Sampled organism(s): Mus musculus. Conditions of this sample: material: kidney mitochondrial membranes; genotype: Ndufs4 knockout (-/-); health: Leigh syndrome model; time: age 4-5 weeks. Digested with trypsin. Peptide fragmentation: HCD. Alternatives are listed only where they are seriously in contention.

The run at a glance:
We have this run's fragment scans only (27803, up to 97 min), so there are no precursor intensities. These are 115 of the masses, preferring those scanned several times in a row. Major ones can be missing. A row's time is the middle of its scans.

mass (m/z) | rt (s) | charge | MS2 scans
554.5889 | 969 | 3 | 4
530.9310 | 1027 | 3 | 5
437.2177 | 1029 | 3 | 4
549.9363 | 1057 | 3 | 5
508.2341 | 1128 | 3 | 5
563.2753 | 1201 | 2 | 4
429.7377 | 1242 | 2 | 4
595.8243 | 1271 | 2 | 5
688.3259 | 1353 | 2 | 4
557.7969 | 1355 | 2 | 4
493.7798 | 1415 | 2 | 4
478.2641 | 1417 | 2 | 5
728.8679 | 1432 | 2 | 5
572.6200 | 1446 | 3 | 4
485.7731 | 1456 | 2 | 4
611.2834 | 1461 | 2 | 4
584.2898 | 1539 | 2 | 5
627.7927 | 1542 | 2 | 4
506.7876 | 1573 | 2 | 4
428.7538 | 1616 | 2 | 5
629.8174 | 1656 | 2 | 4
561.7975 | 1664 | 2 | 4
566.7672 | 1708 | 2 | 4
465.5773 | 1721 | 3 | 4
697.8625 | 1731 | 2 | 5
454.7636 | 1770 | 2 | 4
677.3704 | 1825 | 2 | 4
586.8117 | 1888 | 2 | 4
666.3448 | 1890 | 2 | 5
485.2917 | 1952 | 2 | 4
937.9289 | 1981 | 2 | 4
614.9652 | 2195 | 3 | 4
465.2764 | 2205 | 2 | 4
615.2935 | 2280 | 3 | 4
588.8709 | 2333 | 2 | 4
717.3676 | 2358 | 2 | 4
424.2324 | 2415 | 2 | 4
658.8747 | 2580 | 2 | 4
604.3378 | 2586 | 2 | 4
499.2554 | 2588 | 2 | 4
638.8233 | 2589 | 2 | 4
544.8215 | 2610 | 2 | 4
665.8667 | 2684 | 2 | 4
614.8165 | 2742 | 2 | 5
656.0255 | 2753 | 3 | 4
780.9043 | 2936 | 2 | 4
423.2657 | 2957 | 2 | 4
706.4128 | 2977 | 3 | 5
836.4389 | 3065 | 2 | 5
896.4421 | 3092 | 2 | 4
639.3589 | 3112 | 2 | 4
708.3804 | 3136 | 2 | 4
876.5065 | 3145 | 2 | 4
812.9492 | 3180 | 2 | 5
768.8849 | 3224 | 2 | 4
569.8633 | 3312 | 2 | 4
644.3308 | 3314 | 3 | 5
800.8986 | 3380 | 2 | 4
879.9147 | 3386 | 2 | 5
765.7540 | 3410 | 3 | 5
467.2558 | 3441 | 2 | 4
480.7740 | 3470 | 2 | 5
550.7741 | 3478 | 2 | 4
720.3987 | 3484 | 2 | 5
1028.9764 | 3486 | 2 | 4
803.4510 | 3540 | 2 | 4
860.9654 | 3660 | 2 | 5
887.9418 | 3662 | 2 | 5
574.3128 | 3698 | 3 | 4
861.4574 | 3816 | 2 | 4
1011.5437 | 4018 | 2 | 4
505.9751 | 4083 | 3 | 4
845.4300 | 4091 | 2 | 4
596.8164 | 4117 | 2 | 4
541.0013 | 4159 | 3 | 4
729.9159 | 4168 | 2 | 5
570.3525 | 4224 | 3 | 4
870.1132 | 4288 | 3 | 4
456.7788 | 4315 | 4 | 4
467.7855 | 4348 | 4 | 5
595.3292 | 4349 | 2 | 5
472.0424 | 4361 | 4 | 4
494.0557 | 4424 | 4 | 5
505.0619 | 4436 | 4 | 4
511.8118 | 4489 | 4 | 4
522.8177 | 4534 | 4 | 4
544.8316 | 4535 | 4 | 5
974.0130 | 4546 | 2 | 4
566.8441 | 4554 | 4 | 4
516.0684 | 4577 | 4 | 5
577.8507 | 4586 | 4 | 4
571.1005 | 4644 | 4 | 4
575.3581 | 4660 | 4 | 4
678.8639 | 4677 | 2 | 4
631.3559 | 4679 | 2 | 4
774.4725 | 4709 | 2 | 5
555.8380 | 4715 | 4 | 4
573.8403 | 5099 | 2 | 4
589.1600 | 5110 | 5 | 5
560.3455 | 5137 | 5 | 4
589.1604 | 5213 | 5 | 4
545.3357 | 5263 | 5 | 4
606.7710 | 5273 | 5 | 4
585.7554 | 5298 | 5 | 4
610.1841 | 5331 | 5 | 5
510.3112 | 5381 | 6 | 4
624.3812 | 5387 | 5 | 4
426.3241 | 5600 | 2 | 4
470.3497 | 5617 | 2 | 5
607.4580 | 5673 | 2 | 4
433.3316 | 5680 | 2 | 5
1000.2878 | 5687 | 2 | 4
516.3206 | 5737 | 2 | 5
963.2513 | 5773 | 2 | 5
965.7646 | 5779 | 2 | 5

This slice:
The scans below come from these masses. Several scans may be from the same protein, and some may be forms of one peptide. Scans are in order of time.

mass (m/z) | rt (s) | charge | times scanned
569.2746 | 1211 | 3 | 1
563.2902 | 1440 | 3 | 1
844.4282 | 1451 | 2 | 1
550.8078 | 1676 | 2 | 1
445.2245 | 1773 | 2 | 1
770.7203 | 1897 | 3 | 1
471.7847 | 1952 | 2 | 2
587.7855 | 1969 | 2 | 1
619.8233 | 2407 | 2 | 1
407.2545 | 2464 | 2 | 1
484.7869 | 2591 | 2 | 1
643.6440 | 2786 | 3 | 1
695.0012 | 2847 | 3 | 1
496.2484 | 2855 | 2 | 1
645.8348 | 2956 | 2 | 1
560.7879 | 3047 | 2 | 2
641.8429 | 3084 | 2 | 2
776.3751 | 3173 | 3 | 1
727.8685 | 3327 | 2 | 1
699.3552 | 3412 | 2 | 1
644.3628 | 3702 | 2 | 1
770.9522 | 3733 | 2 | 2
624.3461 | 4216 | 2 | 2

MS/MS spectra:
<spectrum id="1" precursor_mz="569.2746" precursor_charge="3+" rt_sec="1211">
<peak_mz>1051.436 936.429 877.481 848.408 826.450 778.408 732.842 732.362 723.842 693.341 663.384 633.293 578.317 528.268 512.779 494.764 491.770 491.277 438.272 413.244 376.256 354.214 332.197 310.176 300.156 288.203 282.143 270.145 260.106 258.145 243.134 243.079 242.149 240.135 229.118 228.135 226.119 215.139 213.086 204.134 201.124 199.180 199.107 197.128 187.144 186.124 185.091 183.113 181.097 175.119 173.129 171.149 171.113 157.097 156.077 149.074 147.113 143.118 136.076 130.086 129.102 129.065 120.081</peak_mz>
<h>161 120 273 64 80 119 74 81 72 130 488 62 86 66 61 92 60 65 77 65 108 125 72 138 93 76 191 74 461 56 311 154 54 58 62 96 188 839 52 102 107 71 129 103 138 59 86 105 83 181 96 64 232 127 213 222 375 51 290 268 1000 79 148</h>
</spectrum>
Interpreted peaks:
147.113  y1
376.256  y3
491.277  y4
578.317  y5
693.341  y6
936.429  y8
633.293  y11 2+
243.134  b2
129.102  y1-H2O
130.086  y1-NH3
723.842  y13-NH3 2+
215.139  a2
282.143  PTT-H2O internal
300.156  PTT internal
528.268  PTTLD internal
Candidate: LEPTTLDNEDSDTKK
Certainty: very high, 99%
From: Excitatory amino acid transporter 3 (Slc1a1, P51906)

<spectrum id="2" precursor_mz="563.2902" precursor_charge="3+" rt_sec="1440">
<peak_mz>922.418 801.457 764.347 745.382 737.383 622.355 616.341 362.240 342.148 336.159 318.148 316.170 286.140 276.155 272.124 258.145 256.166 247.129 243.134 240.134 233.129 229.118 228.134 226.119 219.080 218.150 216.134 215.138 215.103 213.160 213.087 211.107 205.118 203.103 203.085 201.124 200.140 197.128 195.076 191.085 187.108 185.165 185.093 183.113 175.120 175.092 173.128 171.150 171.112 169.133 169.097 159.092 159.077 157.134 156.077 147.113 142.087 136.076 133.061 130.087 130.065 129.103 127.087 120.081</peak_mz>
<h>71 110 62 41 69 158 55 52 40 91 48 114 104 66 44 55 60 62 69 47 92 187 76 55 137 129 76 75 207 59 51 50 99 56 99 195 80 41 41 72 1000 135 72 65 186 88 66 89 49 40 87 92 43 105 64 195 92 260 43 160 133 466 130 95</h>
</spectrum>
Interpreted peaks:
147.113  y1
218.150  y2
616.341  y6
745.382  y7
737.383  y14 2+
215.103  b2
286.140  b3
129.103  y1-H2O
130.087  y1-NH3
200.140  y2-H2O
201.124  y2-NH3
187.108  a2
258.145  a3
256.166  AAI internal
Candidate: DVAAIETDKEGVQNAK
Certainty: moderate, 80%
From: Hexokinase-1 (Hk1, P17710), if the peptide is right

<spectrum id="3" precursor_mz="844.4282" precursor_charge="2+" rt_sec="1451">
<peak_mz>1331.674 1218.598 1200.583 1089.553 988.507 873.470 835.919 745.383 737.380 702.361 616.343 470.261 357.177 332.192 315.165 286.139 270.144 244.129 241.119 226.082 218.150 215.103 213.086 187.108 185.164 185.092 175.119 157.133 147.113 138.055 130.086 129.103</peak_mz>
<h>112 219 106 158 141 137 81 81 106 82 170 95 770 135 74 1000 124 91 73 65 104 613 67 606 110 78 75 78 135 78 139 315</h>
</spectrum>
Interpreted peaks:
147.113  y1
218.150  y2
332.192  y3
616.343  y6
745.383  y7
988.507  y9
1089.553  y10
1218.598  y11
1331.674  y12
737.380  y14 2+
215.103  b2
286.139  b3
357.177  b4
470.261  b5
129.103  y1-H2O
130.086  y1-NH3
315.165  y3-NH3
1200.583  y11-H2O
187.108  a2
835.919  precursor-NH3 2+
244.129  DK internal
Candidate: DVAAIETDKEGVQNAK
Certainty: very high, 99%
From: Hexokinase-1 (Hk1, P17710)

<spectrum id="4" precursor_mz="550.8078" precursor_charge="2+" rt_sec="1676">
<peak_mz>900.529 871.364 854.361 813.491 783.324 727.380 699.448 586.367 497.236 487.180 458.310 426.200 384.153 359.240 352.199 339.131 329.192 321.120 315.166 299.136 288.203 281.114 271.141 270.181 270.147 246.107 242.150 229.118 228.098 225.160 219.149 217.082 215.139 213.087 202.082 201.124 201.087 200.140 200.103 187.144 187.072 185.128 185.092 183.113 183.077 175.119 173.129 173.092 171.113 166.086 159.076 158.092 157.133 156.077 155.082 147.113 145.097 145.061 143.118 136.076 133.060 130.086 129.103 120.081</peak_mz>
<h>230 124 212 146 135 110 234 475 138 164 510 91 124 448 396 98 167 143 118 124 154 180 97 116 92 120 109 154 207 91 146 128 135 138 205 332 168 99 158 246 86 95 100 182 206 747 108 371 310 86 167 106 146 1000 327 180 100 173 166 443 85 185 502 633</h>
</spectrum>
Interpreted peaks:
175.119  y1
288.203  y2
359.240  y3
458.310  y4
586.367  y5
699.448  y6
813.491  y7
900.529  y8
201.087  b2
158.092  y1-NH3
183.077  b2-H2O
384.153  b4-H2O
497.236  b5-H2O
173.092  a2
315.166  SNL internal
Candidate: EASNLQVAIR
Certainty: very high, 99%
From: NADH dehydrogenase [ubiquinone] flavoprotein 1, mitochondrial (Ndufv1, Q91YT0)

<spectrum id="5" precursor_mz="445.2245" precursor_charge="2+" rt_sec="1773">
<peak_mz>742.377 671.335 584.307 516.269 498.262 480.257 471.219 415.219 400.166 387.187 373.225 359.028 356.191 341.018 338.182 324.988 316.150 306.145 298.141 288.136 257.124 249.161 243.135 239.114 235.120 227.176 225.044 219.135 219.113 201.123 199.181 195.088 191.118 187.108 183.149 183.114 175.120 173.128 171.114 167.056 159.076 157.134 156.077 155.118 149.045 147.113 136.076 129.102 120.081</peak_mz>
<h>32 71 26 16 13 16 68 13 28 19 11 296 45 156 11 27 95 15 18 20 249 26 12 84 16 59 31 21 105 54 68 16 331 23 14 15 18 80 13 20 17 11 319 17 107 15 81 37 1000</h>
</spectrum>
Interpreted peaks:
156.077  y1
257.124  y2
356.191  y3
471.219  y4
584.307  y5
671.335  y6
742.377  y7
219.113  b2
306.145  b3
239.114  y2-H2O
338.182  y3-H2O
288.136  b3-H2O
191.118  a2
159.076  AS internal
173.128  SL-CO internal
183.114  SL-H2O internal
201.123  SL internal
298.141  SLD-H2O internal
316.150  SLD internal
387.187  ASLD internal
415.219  SLDV internal
120.081  immonium F
Candidate: FASLDVTH
Certainty: very high, 99%
From: Glycine N-acyltransferase-like protein Keg1 (Keg1, Q9DCY0)

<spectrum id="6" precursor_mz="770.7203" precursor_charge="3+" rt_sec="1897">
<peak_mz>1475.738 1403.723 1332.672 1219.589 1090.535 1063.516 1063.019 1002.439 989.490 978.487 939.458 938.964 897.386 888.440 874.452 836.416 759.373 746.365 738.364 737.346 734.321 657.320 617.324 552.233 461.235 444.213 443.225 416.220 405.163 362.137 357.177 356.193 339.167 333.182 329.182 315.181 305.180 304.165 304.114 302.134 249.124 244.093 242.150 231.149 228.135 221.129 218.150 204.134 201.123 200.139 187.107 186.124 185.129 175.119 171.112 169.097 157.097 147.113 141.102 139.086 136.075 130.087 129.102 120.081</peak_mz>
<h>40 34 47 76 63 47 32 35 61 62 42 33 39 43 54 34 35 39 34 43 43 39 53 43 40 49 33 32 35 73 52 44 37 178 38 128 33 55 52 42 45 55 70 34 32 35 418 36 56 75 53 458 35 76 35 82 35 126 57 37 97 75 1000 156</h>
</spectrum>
Interpreted peaks:
147.113  y1
218.150  y2
333.182  y3
461.235  y4
617.324  y6
746.365  y7
874.452  y8
989.490  y9
1090.535  y10
1219.589  y11
1332.672  y12
888.440  y17 2+
938.964  y18 2+
1063.019  y20 2+
186.124  b2
737.346  b7
836.416  b8
978.487  b10
129.102  y1-H2O
130.087  y1-NH3
200.139  y2-H2O
201.123  y2-NH3
443.225  y4-H2O
444.213  y4-NH3
169.097  b2-NH3
315.181  b3-H2O
157.097  GV internal
171.112  VA internal
185.129  AI internal
221.129  FT-CO internal
228.135  VQ internal
242.150  VAA internal
244.093  QN[+0.9840] internal
249.124  FT internal
302.134  SDV internal
304.114  TSD internal
357.177  DVAA internal
405.163  TTSD internal
120.081  immonium F
939.458  y18 2+ isotope
1063.516  y20 2+ isotope
Candidate: GKFTTSDVAAIETDKEGVQN[+0.9840]AK
Certainty: very high, 99%
From: Hexokinase-1 (Hk1, P17710)

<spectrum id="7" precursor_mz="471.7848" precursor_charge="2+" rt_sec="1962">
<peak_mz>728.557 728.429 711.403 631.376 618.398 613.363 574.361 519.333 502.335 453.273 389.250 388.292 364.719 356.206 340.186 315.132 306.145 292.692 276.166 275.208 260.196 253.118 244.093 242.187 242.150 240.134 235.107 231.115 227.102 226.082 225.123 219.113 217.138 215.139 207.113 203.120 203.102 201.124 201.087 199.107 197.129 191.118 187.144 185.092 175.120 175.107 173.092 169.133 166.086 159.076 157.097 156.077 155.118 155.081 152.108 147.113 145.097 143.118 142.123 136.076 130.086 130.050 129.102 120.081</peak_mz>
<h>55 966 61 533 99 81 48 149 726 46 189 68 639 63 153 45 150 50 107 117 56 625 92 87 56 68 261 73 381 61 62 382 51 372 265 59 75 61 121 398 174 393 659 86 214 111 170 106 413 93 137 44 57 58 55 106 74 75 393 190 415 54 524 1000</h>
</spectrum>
Interpreted peaks:
175.120  y1
276.166  y2
389.250  y3
502.335  y4
631.376  y5
728.429  y6
364.719  y6 2+
215.139  b2
613.363  y5-H2O
711.403  y6-NH3
356.206  y6-NH3 2+
197.129  b2-H2O
187.144  a2
340.186  PEL internal
453.273  PELL internal
Candidate: ITPELLTR
Certainty: very high, 99%
From: Hexokinase-1 (Hk1, P17710)

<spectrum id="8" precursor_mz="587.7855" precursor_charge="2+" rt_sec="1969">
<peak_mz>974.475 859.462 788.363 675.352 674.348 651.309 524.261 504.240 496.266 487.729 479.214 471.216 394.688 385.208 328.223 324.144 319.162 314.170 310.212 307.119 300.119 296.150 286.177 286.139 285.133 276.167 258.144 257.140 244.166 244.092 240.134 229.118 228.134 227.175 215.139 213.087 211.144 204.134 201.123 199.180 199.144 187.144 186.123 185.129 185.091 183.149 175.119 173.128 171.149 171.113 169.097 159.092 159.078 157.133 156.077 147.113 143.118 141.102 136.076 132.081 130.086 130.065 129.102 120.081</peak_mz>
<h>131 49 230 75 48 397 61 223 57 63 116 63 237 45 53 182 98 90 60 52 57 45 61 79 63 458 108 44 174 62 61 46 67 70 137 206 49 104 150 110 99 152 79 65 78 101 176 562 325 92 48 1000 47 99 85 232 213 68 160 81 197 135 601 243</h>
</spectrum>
Interpreted peaks:
147.113  y1
504.240  y5
651.309  y6
788.363  y7
394.688  y7 2+
487.729  y8 2+
201.123  b2
524.261  b4
129.102  y1-H2O
130.086  y1-NH3
258.144  y2-H2O
479.214  y8-NH3 2+
173.128  a2
496.266  a4
244.092  NE internal
257.140  HF-CO internal
285.133  HF internal
296.150  WH-CO internal
324.144  WH internal
471.216  WHF internal
120.081  immonium F
159.092  immonium W
Candidate: SLWHFGGNEK
Certainty: very high, 99%
From: Glycine N-acyltransferase-like protein Keg1 (Keg1, Q9DCY0)

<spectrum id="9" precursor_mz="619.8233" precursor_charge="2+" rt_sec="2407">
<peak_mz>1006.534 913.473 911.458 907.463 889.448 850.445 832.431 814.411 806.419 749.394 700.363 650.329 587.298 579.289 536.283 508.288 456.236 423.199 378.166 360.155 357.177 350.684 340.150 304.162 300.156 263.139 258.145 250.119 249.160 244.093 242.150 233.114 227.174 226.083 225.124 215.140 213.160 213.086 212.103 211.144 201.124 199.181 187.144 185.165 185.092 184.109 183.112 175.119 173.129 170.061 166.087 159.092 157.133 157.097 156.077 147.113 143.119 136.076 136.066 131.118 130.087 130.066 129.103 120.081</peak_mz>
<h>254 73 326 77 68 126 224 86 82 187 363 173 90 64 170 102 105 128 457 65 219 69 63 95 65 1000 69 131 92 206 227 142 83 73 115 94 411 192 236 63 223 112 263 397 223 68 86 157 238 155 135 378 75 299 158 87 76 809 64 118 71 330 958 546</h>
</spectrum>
Interpreted peaks:
233.114  y2
423.199  b4
536.283  b5
650.329  b6
749.394  b7
850.445  b8
1006.534  b10
832.431  b8-H2O
143.119  a2
258.145  a3
508.288  a5
Candidate: GLDHLNVTVGVD
Certainty: high, 85%
From: Hexokinase-1 (Hk1, P17710)

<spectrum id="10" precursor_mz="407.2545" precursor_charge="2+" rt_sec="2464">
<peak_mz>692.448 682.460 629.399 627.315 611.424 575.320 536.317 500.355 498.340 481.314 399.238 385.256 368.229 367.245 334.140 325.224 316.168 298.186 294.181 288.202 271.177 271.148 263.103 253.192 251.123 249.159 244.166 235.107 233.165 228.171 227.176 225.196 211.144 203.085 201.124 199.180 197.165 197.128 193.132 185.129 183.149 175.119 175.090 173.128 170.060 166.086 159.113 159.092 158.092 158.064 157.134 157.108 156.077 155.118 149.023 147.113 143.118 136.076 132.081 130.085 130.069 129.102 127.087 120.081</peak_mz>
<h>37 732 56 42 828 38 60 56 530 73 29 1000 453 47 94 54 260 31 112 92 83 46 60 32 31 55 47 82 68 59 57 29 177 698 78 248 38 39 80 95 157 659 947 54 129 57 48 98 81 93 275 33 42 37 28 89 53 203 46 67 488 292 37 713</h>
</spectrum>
Interpreted peaks:
175.119  y1
288.202  y2
385.256  y3
498.340  y4
611.424  y5
682.460  y6
203.085  b2
316.168  b3
157.108  y1-H2O
158.092  y1-NH3
271.177  y2-NH3
367.245  y3-H2O
368.229  y3-NH3
481.314  y4-NH3
175.090  a2
157.134  AL-CO internal
183.149  LP-CO internal
185.129  AL internal
199.180  LL-CO internal
211.144  LP internal
227.176  LL internal
Candidate: MALLPLR
Certainty: very high, 99%
From: Actin-related protein 2/3 complex subunit 3 (Arpc3, Q9JM76)

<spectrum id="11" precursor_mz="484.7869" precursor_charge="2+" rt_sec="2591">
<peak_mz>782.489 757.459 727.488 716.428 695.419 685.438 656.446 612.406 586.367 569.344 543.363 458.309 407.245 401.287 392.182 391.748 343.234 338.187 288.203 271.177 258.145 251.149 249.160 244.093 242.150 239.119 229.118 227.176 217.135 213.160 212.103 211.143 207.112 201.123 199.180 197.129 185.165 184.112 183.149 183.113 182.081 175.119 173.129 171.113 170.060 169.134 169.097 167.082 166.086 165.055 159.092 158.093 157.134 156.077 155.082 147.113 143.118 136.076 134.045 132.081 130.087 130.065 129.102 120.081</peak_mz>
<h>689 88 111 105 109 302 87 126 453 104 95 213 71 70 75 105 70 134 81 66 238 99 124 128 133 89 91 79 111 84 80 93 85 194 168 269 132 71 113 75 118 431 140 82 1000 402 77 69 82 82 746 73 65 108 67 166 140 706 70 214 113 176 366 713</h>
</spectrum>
Interpreted peaks:
175.119  y1
288.203  y2
401.287  y3
458.309  y4
586.367  y5
685.438  y6
782.489  y7
391.748  y7 2+
158.093  y1-NH3
271.177  y2-NH3
569.344  y5-NH3
159.092  immonium W
Candidate: WPVQGLIR
Certainty: very high, 99%
From: NADH dehydrogenase [ubiquinone] flavoprotein 1, mitochondrial (Ndufv1, Q91YT0)

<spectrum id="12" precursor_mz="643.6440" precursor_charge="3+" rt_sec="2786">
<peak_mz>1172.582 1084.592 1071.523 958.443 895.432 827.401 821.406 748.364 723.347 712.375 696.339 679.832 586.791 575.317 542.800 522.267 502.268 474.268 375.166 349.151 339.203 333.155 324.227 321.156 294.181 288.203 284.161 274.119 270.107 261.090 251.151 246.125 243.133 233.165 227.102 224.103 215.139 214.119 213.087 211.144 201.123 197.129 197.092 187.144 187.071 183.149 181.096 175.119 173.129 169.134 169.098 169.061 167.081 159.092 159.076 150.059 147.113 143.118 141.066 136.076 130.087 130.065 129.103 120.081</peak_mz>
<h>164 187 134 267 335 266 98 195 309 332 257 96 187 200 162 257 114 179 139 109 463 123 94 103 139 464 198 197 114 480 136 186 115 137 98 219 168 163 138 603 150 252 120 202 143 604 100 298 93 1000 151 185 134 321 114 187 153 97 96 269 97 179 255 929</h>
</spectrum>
Interpreted peaks:
175.119  y1
288.203  y2
474.268  y4
575.317  y5
712.375  y6
827.401  y7
958.443  y8
1071.523  y9
1172.582  y10
586.791  y10 2+
679.832  y11 2+
723.347  y12 2+
821.406  y14 2+
187.071  b2
169.061  b2-H2O
270.107  b3-H2O
159.076  a2
284.161  PVS internal
375.166  SWT internal
159.092  immonium W
Candidate: EGTPVSWTLMDHTGELR
Certainty: very high, 99%
From: Glycine N-acyltransferase-like protein Keg1 (Keg1, Q9DCY0)

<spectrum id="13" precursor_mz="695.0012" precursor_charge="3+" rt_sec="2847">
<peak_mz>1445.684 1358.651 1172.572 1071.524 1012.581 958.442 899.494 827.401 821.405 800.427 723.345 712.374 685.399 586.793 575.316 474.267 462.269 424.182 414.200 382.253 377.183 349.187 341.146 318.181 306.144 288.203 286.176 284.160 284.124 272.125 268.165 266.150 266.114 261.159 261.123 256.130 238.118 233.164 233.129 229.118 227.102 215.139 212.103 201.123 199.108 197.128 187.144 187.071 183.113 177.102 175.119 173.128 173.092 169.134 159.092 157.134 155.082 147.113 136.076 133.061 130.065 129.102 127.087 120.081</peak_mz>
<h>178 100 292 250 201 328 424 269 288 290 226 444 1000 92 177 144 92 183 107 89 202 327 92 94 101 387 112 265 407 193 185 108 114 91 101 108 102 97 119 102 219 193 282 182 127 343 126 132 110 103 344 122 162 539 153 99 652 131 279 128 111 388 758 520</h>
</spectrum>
Against scan 12, this peptide measures about 154.07 Da heavier. Shared peaks include that scan's y6, y7, y8, y9, y10, y10 2+, y12 2+ and y14 2+. Moved by the same mass: scan 12's b2 to 341.146 (b4 here).
Interpreted peaks:
175.119  y1
288.203  y2
474.267  y4
575.316  y5
712.374  y6
827.401  y7
414.200  y7 2+
958.442  y8
1071.524  y9
1172.572  y10
586.793  y10 2+
1358.651  y11
1445.684  y12
723.345  y12 2+
821.405  y14 2+
155.082  b2
284.124  b3
341.146  b4
266.114  b3-H2O
424.182  b5-H2O
127.087  a2
256.130  a3
169.134  PV-CO internal
187.071  EG internal
187.144  TL-CO internal
197.128  PV internal
199.108  TP internal
215.139  TL internal
227.102  PE internal
266.150  PVS-H2O internal
284.160  PVS internal
159.092  immonium W
Candidate: GPEGTPVSWTLMDHTGELR
Certainty: very high, 99%
From: Glycine N-acyltransferase-like protein Keg1 (Keg1, Q9DCY0)

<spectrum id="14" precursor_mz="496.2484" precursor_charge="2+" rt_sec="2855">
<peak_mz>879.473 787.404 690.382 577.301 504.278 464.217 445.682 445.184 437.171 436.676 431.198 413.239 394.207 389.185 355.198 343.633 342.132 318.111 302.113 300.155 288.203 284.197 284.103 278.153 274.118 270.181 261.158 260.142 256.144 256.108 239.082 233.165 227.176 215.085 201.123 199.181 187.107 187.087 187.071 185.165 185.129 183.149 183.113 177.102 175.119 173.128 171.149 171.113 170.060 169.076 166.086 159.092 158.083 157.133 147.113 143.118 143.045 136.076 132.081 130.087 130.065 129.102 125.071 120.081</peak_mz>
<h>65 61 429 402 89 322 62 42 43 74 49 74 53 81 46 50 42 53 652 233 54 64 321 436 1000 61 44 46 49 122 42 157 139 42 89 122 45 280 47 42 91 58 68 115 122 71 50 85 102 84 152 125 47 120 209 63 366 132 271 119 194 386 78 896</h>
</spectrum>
Interpreted peaks:
147.113  y1
278.153  y2
464.217  y4
577.301  y5
690.382  y6
302.113  b2
129.102  y1-H2O
130.087  y1-NH3
260.142  y2-H2O
389.185  y3-H2O
284.103  b2-H2O
274.118  a2
143.118  LG-CO internal
171.113  LG internal
187.071  GE internal
199.181  IL-CO internal
227.176  IL internal
284.197  ILG internal
300.155  LGE internal
318.111  GEM internal
413.239  ILGE internal
431.198  LGEM internal
159.092  immonium W
Candidate: DWILGEMK
Certainty: very high, 99%
From: NADH dehydrogenase [ubiquinone] flavoprotein 1, mitochondrial (Ndufv1, Q91YT0)

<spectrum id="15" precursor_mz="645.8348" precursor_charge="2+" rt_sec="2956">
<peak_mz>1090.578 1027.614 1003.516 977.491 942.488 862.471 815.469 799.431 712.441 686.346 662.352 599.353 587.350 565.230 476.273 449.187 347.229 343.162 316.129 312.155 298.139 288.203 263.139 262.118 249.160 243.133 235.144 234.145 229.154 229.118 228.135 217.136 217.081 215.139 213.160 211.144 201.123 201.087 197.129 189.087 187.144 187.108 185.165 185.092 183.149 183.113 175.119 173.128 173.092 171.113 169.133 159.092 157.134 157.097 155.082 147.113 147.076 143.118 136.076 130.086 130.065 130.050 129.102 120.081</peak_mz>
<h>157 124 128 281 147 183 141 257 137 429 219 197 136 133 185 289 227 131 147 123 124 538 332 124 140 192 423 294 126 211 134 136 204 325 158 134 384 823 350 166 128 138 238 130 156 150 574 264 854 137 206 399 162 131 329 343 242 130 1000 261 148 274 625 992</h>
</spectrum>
Interpreted peaks:
147.113  y1
234.145  y2
347.229  y3
476.273  y4
662.352  y5
862.471  y7
977.491  y8
1090.578  y9
201.087  b2
129.102  y1-H2O
130.086  y1-NH3
173.092  a2
159.092  immonium W
Candidate: AEIDSLWEISK
Certainty: very high, 99%
From: NADH dehydrogenase [ubiquinone] flavoprotein 1, mitochondrial (Ndufv1, Q91YT0)

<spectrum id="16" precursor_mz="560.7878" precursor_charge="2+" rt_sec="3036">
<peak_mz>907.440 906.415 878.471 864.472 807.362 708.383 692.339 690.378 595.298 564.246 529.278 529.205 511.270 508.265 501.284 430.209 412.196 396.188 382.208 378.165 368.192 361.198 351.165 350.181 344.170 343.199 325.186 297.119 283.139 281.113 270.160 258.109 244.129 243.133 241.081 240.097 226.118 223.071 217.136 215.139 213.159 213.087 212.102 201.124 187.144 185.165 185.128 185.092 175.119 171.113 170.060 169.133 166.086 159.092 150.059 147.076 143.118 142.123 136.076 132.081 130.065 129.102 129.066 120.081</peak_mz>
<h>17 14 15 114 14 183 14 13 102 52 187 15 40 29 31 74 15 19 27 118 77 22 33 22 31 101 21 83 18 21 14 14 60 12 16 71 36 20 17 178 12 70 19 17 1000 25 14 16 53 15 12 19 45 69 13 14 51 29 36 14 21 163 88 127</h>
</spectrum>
Interpreted peaks:
166.086  y1
281.113  y2
378.165  y3
564.246  y4
692.339  y5
807.362  y6
215.139  b2
270.160  b5-H2O 2+
187.144  a2
185.092  PD-CO internal
185.165  LV-CO internal
213.087  PD internal
213.159  LV internal
244.129  DK internal
343.199  VDK internal
430.209  DKW internal
529.278  VDKW internal
120.081  immonium F
159.092  immonium W
Candidate: TLVDKWPDF
Certainty: high, 95%
From: Glycine N-acyltransferase-like protein Keg1 (Keg1, Q9DCY0)

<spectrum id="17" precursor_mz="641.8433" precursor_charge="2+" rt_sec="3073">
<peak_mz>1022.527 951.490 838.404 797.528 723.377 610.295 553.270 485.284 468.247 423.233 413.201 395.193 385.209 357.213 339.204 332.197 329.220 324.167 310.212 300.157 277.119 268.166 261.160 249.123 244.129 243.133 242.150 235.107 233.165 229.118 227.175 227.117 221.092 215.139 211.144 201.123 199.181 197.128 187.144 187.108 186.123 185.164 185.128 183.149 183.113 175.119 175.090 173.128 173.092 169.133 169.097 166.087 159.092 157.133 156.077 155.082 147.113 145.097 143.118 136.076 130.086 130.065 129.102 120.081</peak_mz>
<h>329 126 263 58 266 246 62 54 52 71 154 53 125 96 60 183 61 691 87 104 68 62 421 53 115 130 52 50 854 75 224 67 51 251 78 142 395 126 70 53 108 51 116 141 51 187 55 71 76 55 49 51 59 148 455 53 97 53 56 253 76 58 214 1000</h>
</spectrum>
Interpreted peaks:
175.119  y1
553.270  y5
610.295  y6
723.377  y7
838.404  y8
951.490  y9
1022.527  y10
261.160  b2
332.197  b3
233.165  a2
300.157  ALD internal
120.081  immonium F
Candidate: FIALDLGGSSFR
Certainty: very high, 99%
From: Hexokinase-1 (Hk1, P17710)

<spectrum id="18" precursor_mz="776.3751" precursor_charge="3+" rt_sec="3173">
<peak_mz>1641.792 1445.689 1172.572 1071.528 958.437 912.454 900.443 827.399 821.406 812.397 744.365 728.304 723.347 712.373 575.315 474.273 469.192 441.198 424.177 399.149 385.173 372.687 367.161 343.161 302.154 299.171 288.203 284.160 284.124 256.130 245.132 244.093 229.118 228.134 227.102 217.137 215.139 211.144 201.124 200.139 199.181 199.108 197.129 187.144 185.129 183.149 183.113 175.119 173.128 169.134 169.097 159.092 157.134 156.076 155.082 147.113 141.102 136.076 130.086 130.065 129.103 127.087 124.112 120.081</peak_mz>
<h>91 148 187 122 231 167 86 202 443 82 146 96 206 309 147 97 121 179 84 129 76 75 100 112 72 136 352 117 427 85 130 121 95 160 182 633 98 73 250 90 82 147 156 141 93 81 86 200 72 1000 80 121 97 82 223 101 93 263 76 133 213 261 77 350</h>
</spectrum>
Against scan 13, this peptide measures about 244.12 Da heavier. Shared peaks include scan 13's y6, y7, y8, y9, y10, y12, y12 2+ and y14 2+.
Interpreted peaks:
175.119  y1
288.203  y2
575.315  y5
712.373  y6
827.399  y7
958.437  y8
1071.528  y9
1172.572  y10
1445.689  y12
723.347  y12 2+
821.406  y14 2+
900.443  y16 2+
245.132  b2
302.154  b3
812.397  y14-H2O 2+
217.137  a2
256.130  GTP internal
284.124  GPE internal
284.160  PVS internal
385.173  PEGT internal
159.092  immonium W
Candidate: IMGPEGTPVSWTLMDHTGELR
Certainty: very high, 99%
From: Glycine N-acyltransferase-like protein Keg1 (Keg1, Q9DCY0)

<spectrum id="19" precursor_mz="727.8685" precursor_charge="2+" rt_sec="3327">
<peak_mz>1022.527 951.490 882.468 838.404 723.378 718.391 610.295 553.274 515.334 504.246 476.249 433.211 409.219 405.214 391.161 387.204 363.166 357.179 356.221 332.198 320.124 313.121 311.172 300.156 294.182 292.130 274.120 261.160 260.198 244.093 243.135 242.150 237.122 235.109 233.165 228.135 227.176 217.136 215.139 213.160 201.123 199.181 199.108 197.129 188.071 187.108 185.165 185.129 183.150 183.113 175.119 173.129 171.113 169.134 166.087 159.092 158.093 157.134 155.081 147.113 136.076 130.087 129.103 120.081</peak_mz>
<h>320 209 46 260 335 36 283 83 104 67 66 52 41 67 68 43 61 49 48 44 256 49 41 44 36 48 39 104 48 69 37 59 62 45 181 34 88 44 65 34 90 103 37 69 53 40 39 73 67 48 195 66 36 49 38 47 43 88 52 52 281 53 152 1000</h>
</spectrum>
Against scan 17, this peptide measures about 172.05 Da heavier. Recurring here: scan 17's y1, y5, y6, y7, y8, y9 and y10. Moved by the same mass: scan 17's b2 to 433.211 (b4 here), b3 to 504.246 (b5 here).
Interpreted peaks:
175.119  y1
409.219  y3
553.274  y5
610.295  y6
723.378  y7
838.404  y8
951.490  y9
476.249  y9 2+
1022.527  y10
320.124  b3
433.211  b4
504.246  b5
158.093  y1-NH3
292.130  a3
405.214  a4
157.134  IA-CO internal
171.113  LG internal
185.129  IA internal
228.135  LGG internal
233.165  FI-CO internal
235.109  SF internal
261.160  FI internal
300.156  ALD internal
332.198  FIA internal
120.081  immonium F
Candidate: GDFIALDLGGSSFR
Certainty: very high, 99%
From: Hexokinase-1 (Hk1, P17710)

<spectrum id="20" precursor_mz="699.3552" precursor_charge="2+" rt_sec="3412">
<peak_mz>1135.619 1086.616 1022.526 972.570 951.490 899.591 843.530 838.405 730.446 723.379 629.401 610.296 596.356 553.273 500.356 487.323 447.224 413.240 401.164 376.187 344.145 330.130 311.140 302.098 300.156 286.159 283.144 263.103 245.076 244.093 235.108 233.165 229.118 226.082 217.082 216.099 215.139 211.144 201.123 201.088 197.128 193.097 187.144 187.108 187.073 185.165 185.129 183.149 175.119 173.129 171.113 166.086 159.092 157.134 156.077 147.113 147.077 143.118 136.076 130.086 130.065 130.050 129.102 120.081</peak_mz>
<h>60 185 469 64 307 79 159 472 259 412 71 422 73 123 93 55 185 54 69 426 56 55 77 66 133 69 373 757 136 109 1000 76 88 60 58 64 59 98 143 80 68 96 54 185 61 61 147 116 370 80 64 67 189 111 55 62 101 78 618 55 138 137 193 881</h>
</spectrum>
Relative to scan 19, the neutral mass is about 57.03 Da lighter. The peaks in common include that scan's y1, y5, y6, y7, y8, y9 and y10. Shifted by that mass: scan 19's b3 to 263.103 (b2 here), b4 to 376.187 (b3 here), b5 to 447.224 (b4 here).
Interpreted peaks:
175.119  y1
553.273  y5
610.296  y6
723.379  y7
838.405  y8
951.490  y9
1022.526  y10
1135.619  y11
263.103  b2
376.187  b3
447.224  b4
235.108  a2
143.118  LG-CO internal
157.134  IA-CO internal
171.113  LG internal
185.129  IA internal
201.123  LD-CO internal
229.118  LD internal
300.156  ALD internal
413.240  IALD internal
120.081  immonium F
Candidate: DFIALDLGGSSFR
Certainty: very high, 99%
From: Hexokinase-1 (Hk1, P17710)

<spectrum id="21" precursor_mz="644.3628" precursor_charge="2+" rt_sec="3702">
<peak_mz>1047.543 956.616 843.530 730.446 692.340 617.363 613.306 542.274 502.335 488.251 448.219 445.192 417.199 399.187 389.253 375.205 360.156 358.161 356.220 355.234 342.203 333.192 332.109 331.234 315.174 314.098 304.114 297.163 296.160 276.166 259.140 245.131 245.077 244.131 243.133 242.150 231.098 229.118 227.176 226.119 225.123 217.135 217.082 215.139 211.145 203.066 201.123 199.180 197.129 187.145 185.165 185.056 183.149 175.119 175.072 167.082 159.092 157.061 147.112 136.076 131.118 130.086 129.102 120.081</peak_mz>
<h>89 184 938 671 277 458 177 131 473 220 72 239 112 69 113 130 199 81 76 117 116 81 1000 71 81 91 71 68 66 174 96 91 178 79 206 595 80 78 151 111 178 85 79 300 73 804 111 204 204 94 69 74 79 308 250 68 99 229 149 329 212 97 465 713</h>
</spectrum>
Interpreted peaks:
175.119  y1
276.166  y2
389.253  y3
502.335  y4
617.363  y5
730.446  y6
843.530  y7
956.616  y8
203.066  b2
332.109  b3
445.192  b4
259.140  y2-NH3
185.056  b2-H2O
314.098  b3-H2O
175.072  a2
304.114  a3
417.199  a4
187.145  LT-CO internal
197.129  LT-H2O internal
199.180  IL-CO internal
201.123  ID-CO internal
215.139  LT internal
217.082  DE-CO internal
225.123  EI-H2O internal
227.176  IL internal
229.118  ID internal
243.133  EI internal
245.077  DE internal
342.203  LID internal
356.220  EIL internal
358.161  DEI internal
Candidate: SDEILIDILTR
Certainty: very high, 99%
From: Hexokinase-1 (Hk1, P17710)

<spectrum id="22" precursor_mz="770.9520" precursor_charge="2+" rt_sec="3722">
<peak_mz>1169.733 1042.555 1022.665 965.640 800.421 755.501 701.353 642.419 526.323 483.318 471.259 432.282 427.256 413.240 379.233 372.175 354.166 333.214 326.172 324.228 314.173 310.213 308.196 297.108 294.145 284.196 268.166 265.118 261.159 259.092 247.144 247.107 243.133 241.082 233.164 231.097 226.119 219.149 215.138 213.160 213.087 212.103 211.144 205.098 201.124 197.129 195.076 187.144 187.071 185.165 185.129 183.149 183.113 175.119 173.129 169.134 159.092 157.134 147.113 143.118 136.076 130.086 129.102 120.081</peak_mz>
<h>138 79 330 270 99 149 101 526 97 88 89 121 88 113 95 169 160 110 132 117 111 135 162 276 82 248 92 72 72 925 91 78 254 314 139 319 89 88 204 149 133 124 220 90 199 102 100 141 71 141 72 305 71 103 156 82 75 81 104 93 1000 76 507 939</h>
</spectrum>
Interpreted peaks:
147.113  y1
333.214  y3
432.282  y4
642.419  y6
755.501  y7
965.640  y9
483.318  y9 2+
1022.665  y10
1169.733  y11
259.092  b2
372.175  b3
129.102  y1-H2O
130.086  y1-NH3
241.082  b2-H2O
354.166  b3-H2O
231.097  a2
268.166  GPI internal
310.213  PIV internal
324.228  PIL internal
120.081  immonium F
Candidate: EEIFGPILPIVSVK
Certainty: very high, 99%
From: Aldehyde dehydrogenase family 3 member A2 (Aldh3a2, P47740)

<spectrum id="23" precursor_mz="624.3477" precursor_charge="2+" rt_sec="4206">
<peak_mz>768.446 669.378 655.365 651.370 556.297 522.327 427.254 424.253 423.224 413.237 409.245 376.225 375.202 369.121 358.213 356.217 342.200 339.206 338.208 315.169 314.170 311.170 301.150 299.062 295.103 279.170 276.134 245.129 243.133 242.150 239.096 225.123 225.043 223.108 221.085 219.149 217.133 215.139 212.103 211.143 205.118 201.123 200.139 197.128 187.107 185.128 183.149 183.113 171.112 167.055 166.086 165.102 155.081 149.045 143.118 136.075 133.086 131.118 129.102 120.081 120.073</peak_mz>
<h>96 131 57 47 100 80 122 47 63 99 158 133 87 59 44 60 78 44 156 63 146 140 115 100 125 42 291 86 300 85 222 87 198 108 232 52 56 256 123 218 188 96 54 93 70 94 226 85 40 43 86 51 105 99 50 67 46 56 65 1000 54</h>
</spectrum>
Interpreted peaks:
205.118  y2
243.133  b2
356.217  b3
427.254  b4
669.378  b6
768.446  b7
187.107  y2-H2O
315.169  y3-H2O
225.123  b2-H2O
338.208  b3-H2O
409.245  b4-H2O
522.327  b5-H2O
651.370  b6-H2O
215.139  a2
314.170  ALE internal
342.200  LEV internal
375.202  VFQ internal
413.237  ALEV internal
120.081  immonium F
Candidate: ELLALEVFQVS
Certainty: very high, 99%
From: Maleylacetoacetate isomerase (Gstz1, Q9WVL0)

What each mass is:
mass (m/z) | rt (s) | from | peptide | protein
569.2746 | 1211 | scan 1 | LEPTTLDNEDSDTKK | Slc1a1
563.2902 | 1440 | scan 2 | DVAAIETDKEGVQNAK (uncertain) | Hk1, if the peptide is right
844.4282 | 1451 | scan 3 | DVAAIETDKEGVQNAK | Hk1
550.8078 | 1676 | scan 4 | EASNLQVAIR | Ndufv1
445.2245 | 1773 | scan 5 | FASLDVTH | Keg1
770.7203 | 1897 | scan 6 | GKFTTSDVAAIETDKEGVQN[+0.9840]AK | Hk1
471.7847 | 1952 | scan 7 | ITPELLTR | Hk1
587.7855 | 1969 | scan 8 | SLWHFGGNEK | Keg1
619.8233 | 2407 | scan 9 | GLDHLNVTVGVD | Hk1
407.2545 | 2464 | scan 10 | MALLPLR | Arpc3
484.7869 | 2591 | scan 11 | WPVQGLIR | Ndufv1
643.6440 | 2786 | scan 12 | EGTPVSWTLMDHTGELR | Keg1
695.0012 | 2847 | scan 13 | GPEGTPVSWTLMDHTGELR | Keg1
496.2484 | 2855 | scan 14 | DWILGEMK | Ndufv1
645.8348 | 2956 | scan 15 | AEIDSLWEISK | Ndufv1
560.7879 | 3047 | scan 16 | TLVDKWPDF | Keg1
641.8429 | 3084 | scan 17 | FIALDLGGSSFR | Hk1
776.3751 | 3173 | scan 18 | IMGPEGTPVSWTLMDHTGELR | Keg1
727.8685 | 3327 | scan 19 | GDFIALDLGGSSFR | Hk1
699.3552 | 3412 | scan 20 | DFIALDLGGSSFR | Hk1
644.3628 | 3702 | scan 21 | SDEILIDILTR | Hk1
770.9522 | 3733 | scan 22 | EEIFGPILPIVSVK | Aldh3a2
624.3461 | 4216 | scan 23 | ELLALEVFQVS | Gstz1

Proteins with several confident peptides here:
- Scans 3, 6, 7, 9, 17, 19, 20 and 21: 8 peptides of Hexokinase-1 (Hk1, P17710). These scans cover residues 88-98, 134-147, 380-409 and 906-917 of its 974 residues. Scan 2 may belong here too.
- Scans 4, 11, 14 and 15: 4 peptides of NADH dehydrogenase [ubiquinone] flavoprotein 1, mitochondrial (Ndufv1, Q91YT0). These scans cover residues 74-81, 165-174, 407-417 and 433-440 of its 464 residues.
- Scans 5, 8, 12, 13, 16 and 18: 6 peptides of Glycine N-acyltransferase-like protein Keg1 (Keg1, Q9DCY0). These scans cover residues 44-52, 169-176, 182-191 and 208-228 of its 295 residues.